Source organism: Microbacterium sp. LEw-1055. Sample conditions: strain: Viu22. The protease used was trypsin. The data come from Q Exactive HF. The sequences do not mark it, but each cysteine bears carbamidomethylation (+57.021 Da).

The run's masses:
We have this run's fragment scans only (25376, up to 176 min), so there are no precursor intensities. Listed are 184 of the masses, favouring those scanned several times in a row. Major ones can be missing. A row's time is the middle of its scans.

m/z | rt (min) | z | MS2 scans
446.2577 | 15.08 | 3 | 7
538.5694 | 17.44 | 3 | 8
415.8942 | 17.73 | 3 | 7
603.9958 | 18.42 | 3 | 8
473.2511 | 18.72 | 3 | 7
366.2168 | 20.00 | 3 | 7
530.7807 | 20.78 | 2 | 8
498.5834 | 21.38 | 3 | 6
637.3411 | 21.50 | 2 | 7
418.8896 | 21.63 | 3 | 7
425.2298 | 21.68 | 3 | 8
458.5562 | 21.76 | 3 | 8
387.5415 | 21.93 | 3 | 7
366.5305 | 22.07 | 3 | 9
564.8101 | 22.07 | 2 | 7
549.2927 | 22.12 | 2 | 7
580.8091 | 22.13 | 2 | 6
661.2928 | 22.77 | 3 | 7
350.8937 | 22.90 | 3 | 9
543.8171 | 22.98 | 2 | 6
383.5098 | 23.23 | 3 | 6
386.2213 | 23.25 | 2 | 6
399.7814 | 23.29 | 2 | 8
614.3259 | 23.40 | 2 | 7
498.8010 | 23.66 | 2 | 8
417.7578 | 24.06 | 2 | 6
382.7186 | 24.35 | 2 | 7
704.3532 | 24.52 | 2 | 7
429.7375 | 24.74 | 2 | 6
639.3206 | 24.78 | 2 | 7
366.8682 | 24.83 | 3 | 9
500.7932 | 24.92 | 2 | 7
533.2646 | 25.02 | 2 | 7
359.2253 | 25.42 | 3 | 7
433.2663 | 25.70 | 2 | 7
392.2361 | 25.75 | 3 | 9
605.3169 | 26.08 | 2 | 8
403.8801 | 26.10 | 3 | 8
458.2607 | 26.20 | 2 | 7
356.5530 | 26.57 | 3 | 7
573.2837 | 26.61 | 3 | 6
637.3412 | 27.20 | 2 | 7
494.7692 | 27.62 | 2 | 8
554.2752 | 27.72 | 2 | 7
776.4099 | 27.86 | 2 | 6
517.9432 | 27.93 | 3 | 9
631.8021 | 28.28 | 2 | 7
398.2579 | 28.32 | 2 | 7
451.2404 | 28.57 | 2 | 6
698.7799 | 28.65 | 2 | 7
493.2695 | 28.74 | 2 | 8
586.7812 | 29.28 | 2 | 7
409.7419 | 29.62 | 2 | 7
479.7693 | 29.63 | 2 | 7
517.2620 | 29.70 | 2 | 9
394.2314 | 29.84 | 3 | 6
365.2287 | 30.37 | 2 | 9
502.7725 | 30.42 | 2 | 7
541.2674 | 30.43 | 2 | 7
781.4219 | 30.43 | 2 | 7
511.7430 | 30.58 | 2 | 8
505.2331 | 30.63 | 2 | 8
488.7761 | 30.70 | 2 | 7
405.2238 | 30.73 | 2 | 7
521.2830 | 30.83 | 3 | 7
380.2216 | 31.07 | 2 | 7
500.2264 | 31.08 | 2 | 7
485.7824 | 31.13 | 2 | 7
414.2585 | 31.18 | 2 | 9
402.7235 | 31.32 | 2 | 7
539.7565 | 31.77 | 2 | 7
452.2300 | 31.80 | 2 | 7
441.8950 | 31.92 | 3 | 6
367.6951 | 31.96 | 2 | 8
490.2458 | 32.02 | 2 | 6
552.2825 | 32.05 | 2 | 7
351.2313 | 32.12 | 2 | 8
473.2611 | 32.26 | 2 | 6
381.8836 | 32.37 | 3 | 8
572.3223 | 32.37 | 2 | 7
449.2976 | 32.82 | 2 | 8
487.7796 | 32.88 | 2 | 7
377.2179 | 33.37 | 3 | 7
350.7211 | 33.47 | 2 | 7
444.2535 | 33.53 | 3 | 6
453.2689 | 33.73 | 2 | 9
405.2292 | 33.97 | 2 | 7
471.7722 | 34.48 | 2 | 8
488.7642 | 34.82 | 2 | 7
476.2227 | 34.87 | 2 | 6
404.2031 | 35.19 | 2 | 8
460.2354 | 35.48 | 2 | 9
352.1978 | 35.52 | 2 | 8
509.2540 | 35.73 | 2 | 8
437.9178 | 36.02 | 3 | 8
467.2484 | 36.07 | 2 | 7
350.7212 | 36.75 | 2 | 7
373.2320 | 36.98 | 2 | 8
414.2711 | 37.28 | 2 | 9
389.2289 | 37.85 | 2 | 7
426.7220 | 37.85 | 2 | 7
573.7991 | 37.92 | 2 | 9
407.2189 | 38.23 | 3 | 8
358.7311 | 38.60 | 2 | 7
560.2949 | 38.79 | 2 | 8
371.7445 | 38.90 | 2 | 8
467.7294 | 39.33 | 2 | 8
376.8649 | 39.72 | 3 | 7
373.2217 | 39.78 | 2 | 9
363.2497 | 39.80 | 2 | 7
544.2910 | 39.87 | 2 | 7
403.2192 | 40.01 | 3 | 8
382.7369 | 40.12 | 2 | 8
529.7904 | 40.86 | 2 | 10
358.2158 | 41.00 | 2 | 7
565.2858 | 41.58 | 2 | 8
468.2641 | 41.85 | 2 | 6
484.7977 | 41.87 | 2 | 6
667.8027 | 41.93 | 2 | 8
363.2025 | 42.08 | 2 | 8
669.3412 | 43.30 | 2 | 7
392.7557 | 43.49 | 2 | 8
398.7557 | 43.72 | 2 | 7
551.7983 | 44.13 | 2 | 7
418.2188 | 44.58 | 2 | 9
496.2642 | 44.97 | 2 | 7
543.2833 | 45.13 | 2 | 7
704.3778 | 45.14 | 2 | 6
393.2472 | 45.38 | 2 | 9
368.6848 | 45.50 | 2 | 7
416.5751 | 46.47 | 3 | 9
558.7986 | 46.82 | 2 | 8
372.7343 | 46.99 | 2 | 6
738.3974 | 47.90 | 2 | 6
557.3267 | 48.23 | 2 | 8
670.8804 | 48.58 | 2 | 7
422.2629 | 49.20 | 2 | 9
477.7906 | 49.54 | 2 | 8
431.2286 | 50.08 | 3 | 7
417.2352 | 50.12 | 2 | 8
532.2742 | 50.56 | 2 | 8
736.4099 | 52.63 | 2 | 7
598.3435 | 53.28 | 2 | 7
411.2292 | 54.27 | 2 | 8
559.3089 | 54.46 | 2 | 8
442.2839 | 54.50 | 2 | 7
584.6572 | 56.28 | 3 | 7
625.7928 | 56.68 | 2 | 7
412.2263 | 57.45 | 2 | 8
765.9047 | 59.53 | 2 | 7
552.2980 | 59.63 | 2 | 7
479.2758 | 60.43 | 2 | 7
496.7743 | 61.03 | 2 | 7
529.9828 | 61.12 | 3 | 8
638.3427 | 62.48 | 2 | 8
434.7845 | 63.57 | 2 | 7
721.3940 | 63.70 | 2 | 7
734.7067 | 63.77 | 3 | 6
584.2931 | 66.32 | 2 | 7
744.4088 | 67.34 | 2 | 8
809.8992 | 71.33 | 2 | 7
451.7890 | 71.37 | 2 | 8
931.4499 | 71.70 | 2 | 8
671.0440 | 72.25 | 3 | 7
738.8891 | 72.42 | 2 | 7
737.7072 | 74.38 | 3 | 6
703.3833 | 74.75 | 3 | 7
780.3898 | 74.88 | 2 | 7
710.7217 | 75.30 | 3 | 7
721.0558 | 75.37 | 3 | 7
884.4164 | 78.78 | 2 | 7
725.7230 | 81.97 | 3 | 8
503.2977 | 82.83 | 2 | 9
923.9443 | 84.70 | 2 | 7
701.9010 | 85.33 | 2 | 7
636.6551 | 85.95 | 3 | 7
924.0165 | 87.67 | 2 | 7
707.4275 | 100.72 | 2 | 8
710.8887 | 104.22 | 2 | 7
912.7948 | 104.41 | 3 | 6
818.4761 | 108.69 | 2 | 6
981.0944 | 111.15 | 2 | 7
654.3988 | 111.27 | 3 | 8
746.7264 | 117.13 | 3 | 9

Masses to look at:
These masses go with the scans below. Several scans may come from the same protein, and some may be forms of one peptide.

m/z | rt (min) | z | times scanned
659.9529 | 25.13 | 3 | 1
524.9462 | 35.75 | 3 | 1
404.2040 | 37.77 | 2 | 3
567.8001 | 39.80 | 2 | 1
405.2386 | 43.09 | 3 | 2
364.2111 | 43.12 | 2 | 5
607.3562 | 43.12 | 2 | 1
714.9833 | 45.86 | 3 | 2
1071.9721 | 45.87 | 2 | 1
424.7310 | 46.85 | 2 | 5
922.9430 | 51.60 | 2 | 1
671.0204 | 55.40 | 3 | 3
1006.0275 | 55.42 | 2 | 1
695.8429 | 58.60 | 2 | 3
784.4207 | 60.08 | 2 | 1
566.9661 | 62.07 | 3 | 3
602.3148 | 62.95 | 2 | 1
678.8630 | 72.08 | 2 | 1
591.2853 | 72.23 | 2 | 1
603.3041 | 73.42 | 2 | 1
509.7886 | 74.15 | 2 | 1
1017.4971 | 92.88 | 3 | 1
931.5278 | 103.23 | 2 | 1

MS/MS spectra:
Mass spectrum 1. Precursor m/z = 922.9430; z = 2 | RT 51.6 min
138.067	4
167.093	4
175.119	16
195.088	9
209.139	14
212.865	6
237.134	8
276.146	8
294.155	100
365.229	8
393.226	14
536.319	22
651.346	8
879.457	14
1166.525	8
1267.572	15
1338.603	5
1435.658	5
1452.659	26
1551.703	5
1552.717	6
Fragment matches: 175.12 -> y1 | 536.32 -> y4 | 651.35 -> y5 | 879.46 -> y7 | 1166.53 -> y10 | 1267.57 -> y11 | 1338.60 -> y12 | 1452.66 -> y13 | 294.16 -> b3 | 393.23 -> b4 | 276.15 -> b3-18 | 365.23 -> a4 | 167.09 -> internal-GH-28 | 195.09 -> internal-GH | 209.14 -> internal-HV-28 | 237.13 -> internal-HV
Match: VGHVNATGDDLDDVVYR (99%)

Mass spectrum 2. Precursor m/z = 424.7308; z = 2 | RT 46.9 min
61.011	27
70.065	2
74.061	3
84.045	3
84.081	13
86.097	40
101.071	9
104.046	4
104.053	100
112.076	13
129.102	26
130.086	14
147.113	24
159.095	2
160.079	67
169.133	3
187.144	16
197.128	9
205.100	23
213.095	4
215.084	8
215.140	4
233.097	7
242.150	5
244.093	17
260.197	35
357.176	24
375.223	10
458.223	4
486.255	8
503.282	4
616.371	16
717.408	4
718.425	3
Fragment matches: 147.11 -> y1 | 260.20 -> y2 | 375.22 -> y3 | 503.28 -> y4 | 616.37 -> y5 | 717.41 -> y6 | 233.10 -> b2 | 129.10 -> y1-18 | 130.09 -> y1-17 | 486.26 -> y4-17 | 215.08 -> b2-18 | 205.10 -> a2 | 187.14 -> internal-TL-28 | 197.13 -> internal-TL-18 | 215.14 -> internal-TL | 242.15 -> internal-LQ | 244.09 -> internal-QD | 357.18 -> internal-LQD | 458.22 -> internal-TLQD | 74.06 -> T immonium | 84.05 -> Q-17 immonium | 84.08 -> K-17 immonium | 86.10 -> L/I immonium | 101.07 -> Q immonium | 104.05 -> M immonium
Match: MTLQDLK (99%)

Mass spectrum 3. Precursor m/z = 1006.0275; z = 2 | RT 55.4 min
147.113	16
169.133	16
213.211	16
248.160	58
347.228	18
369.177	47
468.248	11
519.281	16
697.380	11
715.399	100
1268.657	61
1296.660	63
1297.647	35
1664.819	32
Fragment matches: 147.11 -> y1 | 248.16 -> y2 | 347.23 -> y3 | 519.28 -> y5 | 715.40 -> y7 | 1296.66 -> b13 | 1664.82 -> b17 | 697.38 -> y7-18 | 1268.66 -> a13 | 369.18 -> internal-PVGD | 468.25 -> internal-PVGDV
Match: GQDVRDTGGPITVPVGDVTK (45%); else GQEVRDTGGPISVPVGDVTK (45%)
More than one sequence is compatible with the scan.

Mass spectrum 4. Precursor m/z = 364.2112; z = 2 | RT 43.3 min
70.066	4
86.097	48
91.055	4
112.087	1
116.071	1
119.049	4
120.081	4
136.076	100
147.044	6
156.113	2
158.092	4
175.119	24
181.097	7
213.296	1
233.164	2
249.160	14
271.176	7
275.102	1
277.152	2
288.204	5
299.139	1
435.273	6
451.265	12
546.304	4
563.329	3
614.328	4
Fragment matches: no assignments
Match: no confident match

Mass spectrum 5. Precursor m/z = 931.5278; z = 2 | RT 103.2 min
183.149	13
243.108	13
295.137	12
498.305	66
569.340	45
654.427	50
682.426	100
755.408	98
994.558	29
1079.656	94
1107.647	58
Fragment matches: 755.41 -> y10 | 498.31 -> b4 | 569.34 -> b5 | 682.43 -> b6 | 994.56 -> b10 | 1107.65 -> b11 | 654.43 -> a6 | 1079.66 -> a11 | 243.11 -> internal-GGGA
Match: RLLDAIPGASIPLGGGAGGGL (90%)

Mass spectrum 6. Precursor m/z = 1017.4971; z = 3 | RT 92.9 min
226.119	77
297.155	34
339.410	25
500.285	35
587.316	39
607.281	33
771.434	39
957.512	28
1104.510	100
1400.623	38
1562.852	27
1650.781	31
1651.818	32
Fragment matches: 500.29 -> y4 | 587.32 -> y5 | 771.43 -> y7 | 957.51 -> y8 | 607.28 -> b5 | 1104.51 -> b10 | 1400.62 -> b13 | 226.12 -> internal-PQ | 297.16 -> internal-PQA
Match: RGTYEPAEAEPQAPSYQAFWALSPVER (90%)

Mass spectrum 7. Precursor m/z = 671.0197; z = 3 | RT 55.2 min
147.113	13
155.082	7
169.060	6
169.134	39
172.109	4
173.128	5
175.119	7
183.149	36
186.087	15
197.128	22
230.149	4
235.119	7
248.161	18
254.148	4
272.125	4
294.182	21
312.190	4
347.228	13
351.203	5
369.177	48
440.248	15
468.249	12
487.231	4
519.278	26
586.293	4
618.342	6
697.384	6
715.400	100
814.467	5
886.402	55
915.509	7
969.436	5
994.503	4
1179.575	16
Fragment matches: 147.11 -> y1 | 248.16 -> y2 | 347.23 -> y3 | 519.28 -> y5 | 618.34 -> y6 | 715.40 -> y7 | 814.47 -> y8 | 915.51 -> y9 | 186.09 -> b2 | 886.40 -> b9 | 230.15 -> y2-18 | 697.38 -> y7-18 | 169.06 -> b2-17 | 1179.58 -> b12-18 | 155.08 -> internal-GP | 169.13 -> internal-VP-28 | 197.13 -> internal-VP | 254.15 -> internal-PVG | 272.13 -> internal-VGD | 294.18 -> internal-PIT-18 | 312.19 -> internal-PIT | 369.18 -> internal-PVGD | 468.25 -> internal-PVGDV
Match: GQDVRDTGGPITVPVGDVTK (99%)

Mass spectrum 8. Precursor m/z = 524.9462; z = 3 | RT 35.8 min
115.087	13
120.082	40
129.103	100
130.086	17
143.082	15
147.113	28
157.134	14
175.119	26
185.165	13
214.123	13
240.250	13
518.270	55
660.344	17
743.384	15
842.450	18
Fragment matches: 175.12 -> y1 | 518.27 -> y5 | 660.34 -> y7 | 743.38 -> b7 | 842.45 -> b8 | 115.09 -> internal-AA-28 | 143.08 -> internal-AA | 120.08 -> F immonium
Match: AEFRAPAVAAAGSQAR (90%)

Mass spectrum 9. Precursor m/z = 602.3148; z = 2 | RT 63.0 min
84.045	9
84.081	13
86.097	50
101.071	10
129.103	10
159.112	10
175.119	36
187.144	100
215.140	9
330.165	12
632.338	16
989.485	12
Fragment matches: 175.12 -> y1 | 632.34 -> y6 | 989.49 -> y9 | 215.14 -> b2 | 330.17 -> b3 | 187.14 -> a2 | 84.05 -> E-18 immonium | 86.10 -> L/I immonium
Match: TLDLETGLADR (90%)

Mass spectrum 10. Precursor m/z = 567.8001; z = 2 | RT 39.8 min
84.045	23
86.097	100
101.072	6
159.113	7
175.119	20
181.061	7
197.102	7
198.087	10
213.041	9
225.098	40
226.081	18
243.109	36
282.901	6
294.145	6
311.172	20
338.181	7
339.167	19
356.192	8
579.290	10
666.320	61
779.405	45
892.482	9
Fragment matches: 175.12 -> y1 | 338.18 -> y2 | 579.29 -> y5 | 666.32 -> y6 | 779.41 -> y7 | 892.48 -> y8 | 243.11 -> b2 | 356.19 -> b3 | 225.10 -> b2-18 | 226.08 -> b2-17 | 339.17 -> b3-17 | 101.07 -> a1 | 84.05 -> Q-17 immonium | 86.10 -> L/I immonium
Match: QNIISSGPYR (99%)

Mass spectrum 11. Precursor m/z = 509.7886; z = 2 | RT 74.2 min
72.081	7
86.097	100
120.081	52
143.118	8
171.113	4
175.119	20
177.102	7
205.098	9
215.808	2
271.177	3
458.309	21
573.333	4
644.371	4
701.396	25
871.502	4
Fragment matches: 175.12 -> y1 | 458.31 -> y4 | 573.33 -> y5 | 644.37 -> y6 | 701.40 -> y7 | 871.50 -> y9 | 205.10 -> b2 | 271.18 -> y2-17 | 177.10 -> a2 | 143.12 -> internal-GI-28 | 171.11 -> internal-GI | 86.10 -> L/I immonium | 120.08 -> F immonium
Match: FGIGADGILR (50%); else FGIGADGLLR (50%)
The sequence fits with Ile and with Leu.

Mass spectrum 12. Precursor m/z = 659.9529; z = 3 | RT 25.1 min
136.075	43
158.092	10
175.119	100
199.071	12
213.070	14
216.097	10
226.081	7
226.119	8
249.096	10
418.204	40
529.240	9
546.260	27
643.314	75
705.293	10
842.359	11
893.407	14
Fragment matches: 175.12 -> y1 | 418.20 -> y4 | 546.26 -> y5 | 643.31 -> y6 | 893.41 -> y8 | 158.09 -> y1-17 | 529.24 -> y5-17 | 226.08 -> b2-18 | 216.10 -> a2 | 226.12 -> internal-PQ | 136.08 -> Y immonium
Match: NEHNDRFGDYSPQGADR (90%)

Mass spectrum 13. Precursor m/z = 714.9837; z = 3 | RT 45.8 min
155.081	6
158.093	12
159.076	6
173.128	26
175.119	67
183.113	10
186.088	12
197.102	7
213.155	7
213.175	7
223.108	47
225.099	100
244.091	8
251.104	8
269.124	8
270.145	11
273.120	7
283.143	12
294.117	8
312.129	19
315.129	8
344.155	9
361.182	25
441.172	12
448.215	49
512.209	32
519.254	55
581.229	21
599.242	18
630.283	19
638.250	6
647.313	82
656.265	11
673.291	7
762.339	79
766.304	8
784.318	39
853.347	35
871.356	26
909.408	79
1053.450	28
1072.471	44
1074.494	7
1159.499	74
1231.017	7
Fragment matches: 175.12 -> y1 | 361.18 -> y3 | 448.22 -> y4 | 519.25 -> y5 | 647.31 -> y6 | 762.34 -> y7 | 909.41 -> y8 | 1072.47 -> y9 | 1159.50 -> y10 | 225.10 -> b2 | 312.13 -> b3 | 441.17 -> b4 | 512.21 -> b5 | 599.24 -> b6 | 656.27 -> b7 | 784.32 -> b8 | 871.36 -> b9 | 158.09 -> y1-17 | 344.16 -> y3-17 | 630.28 -> y6-17 | 294.12 -> b3-18 | 581.23 -> b6-18 | 638.25 -> b7-18 | 766.30 -> b8-18 | 853.35 -> b9-18 | 1053.45 -> b11-18 | 197.10 -> a2 | 159.08 -> internal-AS | 186.09 -> internal-GQ | 223.11 -> internal-SY-28 | 244.09 -> internal-DQ | 251.10 -> internal-SY | 273.12 -> internal-SGQ | 315.13 -> internal-DQA
Match: SHSEASGQSLSYFDQASGER (99%)

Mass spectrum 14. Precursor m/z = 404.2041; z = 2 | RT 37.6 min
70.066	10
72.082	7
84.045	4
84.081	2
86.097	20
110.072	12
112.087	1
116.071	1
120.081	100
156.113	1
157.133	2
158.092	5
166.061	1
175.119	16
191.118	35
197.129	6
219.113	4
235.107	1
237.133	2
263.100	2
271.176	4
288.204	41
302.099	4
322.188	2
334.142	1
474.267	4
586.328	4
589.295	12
Fragment matches: 175.12 -> y1 | 288.20 -> y2 | 474.27 -> y4 | 589.30 -> y5 | 219.11 -> b2 | 334.14 -> b3 | 158.09 -> y1-17 | 271.18 -> y2-17 | 191.12 -> a2 | 302.10 -> internal-DAD | 86.10 -> L/I immonium | 112.09 -> R-17 immonium | 120.08 -> F immonium
Match: AFDADLR (60%)

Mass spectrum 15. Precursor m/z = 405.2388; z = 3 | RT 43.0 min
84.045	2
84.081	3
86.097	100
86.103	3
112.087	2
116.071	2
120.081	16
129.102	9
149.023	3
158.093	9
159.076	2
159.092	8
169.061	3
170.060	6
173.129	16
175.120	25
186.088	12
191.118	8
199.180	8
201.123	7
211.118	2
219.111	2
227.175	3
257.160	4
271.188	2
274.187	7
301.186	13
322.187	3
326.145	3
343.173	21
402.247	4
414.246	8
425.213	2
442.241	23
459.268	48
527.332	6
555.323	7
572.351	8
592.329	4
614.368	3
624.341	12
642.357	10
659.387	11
Fragment matches: 175.12 -> y1 | 274.19 -> y2 | 402.25 -> y3 | 459.27 -> y4 | 572.35 -> y5 | 659.39 -> y6 | 343.17 -> b3 | 442.24 -> b4 | 555.32 -> b5 | 642.36 -> b6 | 158.09 -> y1-17 | 257.16 -> y2-17 | 211.12 -> b2-17 | 326.15 -> b3-17 | 425.21 -> b4-17 | 624.34 -> b6-18 | 414.25 -> a4 | 527.33 -> a5 | 173.13 -> internal-LS-28 | 186.09 -> internal-GQ | 201.12 -> internal-LS | 84.05 -> Q-17 immonium | 86.10 -> L/I immonium | 112.09 -> R-17 immonium
Match: ARDVLSLGQVR (99%)

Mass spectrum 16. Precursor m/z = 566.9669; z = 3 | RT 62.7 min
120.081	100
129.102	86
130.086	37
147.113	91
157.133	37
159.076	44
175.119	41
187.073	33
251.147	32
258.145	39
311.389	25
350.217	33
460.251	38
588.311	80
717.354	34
Fragment matches: 175.12 -> y1 | 460.25 -> y4 | 588.31 -> y6 | 717.35 -> y7 | 251.15 -> b2 | 350.22 -> b3 | 159.08 -> internal-EG-28 | 187.07 -> internal-EG | 120.08 -> F immonium
Match: LHVVDSFAIEGAPSTR (90%)

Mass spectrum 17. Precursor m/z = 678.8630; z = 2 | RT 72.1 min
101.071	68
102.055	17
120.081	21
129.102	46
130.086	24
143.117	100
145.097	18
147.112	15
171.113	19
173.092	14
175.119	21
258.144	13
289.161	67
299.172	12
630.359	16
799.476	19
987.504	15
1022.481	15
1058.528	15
Fragment matches: 175.12 -> y1 | 289.16 -> y2 | 630.36 -> y5 | 987.50 -> y8 | 1058.53 -> y9 | 171.11 -> b2 | 299.17 -> b3 | 143.12 -> a2 | 101.07 -> Q immonium | 102.06 -> E immonium
Match: GIQADELLLDNR (99%)

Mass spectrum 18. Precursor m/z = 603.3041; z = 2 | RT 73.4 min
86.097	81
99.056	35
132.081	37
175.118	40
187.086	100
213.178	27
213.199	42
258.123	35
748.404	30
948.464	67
Fragment matches: 175.12 -> y1 | 748.40 -> y6 | 948.46 -> y8 | 258.12 -> b2 | 86.10 -> L/I immonium
Match: AWAETVIEMR (90%)

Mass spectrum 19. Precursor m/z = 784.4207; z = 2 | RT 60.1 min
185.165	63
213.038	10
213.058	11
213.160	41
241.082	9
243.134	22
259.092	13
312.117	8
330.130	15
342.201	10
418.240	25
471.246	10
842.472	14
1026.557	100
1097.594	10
Fragment matches: 418.24 -> y4 | 842.47 -> y8 | 1026.56 -> y10 | 1097.59 -> y11 | 213.16 -> b2 | 342.20 -> b3 | 471.25 -> b4 | 185.17 -> a2 | 241.08 -> internal-EE-18 | 243.13 -> internal-IE | 259.09 -> internal-EE | 312.12 -> internal-EEA-18 | 330.13 -> internal-EEA
Match: VIEEAPSPIVDAATR (90%)

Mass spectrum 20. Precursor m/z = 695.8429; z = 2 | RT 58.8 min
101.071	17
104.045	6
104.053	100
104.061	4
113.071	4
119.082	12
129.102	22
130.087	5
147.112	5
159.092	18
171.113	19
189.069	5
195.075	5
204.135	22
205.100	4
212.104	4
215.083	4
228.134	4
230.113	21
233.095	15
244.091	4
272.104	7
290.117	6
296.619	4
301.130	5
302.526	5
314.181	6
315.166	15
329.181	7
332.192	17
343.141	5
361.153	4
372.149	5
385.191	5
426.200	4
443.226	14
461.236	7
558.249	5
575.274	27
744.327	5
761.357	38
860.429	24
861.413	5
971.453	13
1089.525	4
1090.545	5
Fragment matches: 147.11 -> y1 | 204.14 -> y2 | 332.19 -> y3 | 461.24 -> y4 | 575.27 -> y5 | 761.36 -> y6 | 860.43 -> y7 | 1089.53 -> y9 | 171.11 -> b2 | 129.10 -> y1-18 | 130.09 -> y1-17 | 314.18 -> y3-18 | 315.17 -> y3-17 | 443.23 -> y4-18 | 558.25 -> y5-17 | 744.33 -> y6-17 | 971.45 -> y8-17 | 385.19 -> b4-18 | 189.07 -> internal-GM | 205.10 -> internal-MT-28 | 212.10 -> internal-TQ-18 | 215.08 -> internal-MT-18 | 228.13 -> internal-QV | 230.11 -> internal-TQ | 233.10 -> internal-MT | 244.09 -> internal-NE | 272.10 -> internal-GMT-18 | 290.12 -> internal-GMT | 301.13 -> internal-WN | 329.18 -> internal-TQV | 343.14 -> internal-MTQ-18 | 361.15 -> internal-MTQ | 372.15 -> internal-NEQ | 101.07 -> Q immonium | 104.05 -> M immonium | 159.09 -> W immonium
Match: LGMTQVWNEQGK (99%)

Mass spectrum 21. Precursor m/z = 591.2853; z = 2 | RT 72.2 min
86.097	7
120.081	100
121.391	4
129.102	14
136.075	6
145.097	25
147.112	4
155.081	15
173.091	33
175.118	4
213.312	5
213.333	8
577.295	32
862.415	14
Fragment matches: 147.11 -> y1 | 577.30 -> y5 | 862.42 -> y8 | 173.09 -> b2 | 129.10 -> y1-18 | 155.08 -> b2-18 | 145.10 -> a2 | 120.08 -> F immonium
Match: TAFPGMPGFEK (90%)

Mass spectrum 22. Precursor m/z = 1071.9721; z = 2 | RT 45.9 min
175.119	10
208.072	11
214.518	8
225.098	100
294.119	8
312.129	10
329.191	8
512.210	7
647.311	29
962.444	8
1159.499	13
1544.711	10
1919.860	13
Same neutral mass as scan 13, in a different charge state and at about the same time. The peaks in common include that scan's b2, b3, b5, y1, y6 and y10.
Fragment matches: 175.12 -> y1 | 647.31 -> y6 | 1159.50 -> y10 | 225.10 -> b2 | 312.13 -> b3 | 512.21 -> b5 | 294.12 -> b3-18
Match: SHSEASGQSLSYFDQASGER (90%)

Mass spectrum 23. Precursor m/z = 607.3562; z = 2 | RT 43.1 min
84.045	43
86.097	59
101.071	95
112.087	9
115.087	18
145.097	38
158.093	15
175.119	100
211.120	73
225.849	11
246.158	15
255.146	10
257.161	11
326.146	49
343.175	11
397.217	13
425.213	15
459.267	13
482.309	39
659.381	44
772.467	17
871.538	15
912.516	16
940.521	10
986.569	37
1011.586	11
Same neutral mass as scan 15, at another charge and at about the same time. Shared peaks include that scan's b3, y1, y4 and y6.
Fragment matches: 175.12 -> y1 | 459.27 -> y4 | 659.38 -> y6 | 772.47 -> y7 | 871.54 -> y8 | 986.57 -> y9 | 343.18 -> b3 | 940.52 -> b9 | 158.09 -> y1-17 | 257.16 -> y2-17 | 211.12 -> b2-17 | 326.15 -> b3-17 | 425.21 -> b4-17 | 84.05 -> Q-17 immonium | 86.10 -> L/I immonium | 101.07 -> Q immonium | 112.09 -> R-17 immonium
Match: ARDVLSLGQVR (99%)

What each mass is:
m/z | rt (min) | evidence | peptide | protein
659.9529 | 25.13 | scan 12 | NEHNDRFGDYSPQGADR | -
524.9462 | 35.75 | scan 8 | AEFRAPAVAAAGSQAR | -
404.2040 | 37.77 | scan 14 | AFDADLR (uncertain) | -
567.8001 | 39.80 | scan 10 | QNIISSGPYR | -
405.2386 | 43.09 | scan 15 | ARDVLSLGQVR | -
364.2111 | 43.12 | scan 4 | no label | -
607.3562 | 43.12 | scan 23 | ARDVLSLGQVR | -
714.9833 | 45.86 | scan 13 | SHSEASGQSLSYFDQASGER | -
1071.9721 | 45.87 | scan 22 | SHSEASGQSLSYFDQASGER | -
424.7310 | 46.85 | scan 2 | MTLQDLK | -
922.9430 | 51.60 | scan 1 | VGHVNATGDDLDDVVYR | -
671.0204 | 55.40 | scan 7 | GQDVRDTGGPITVPVGDVTK | -
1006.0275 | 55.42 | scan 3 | GQDVRDTGGPITVPVGDVTK (only a guess) | -
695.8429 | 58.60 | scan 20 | LGMTQVWNEQGK | -
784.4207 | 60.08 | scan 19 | VIEEAPSPIVDAATR | -
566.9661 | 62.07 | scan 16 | LHVVDSFAIEGAPSTR | -
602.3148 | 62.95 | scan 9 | TLDLETGLADR | -
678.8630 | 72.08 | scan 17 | GIQADELLLDNR | -
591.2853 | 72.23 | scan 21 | TAFPGMPGFEK | -
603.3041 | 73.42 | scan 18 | AWAETVIEMR | -
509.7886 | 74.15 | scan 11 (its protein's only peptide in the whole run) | FGIGADGILR (I or L uncertain) | dapF (rests on one peptide)
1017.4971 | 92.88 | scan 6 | RGTYEPAEAEPQAPSYQAFWALSPVER | -
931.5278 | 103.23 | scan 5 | RLLDAIPGASIPLGGGAGGGL | -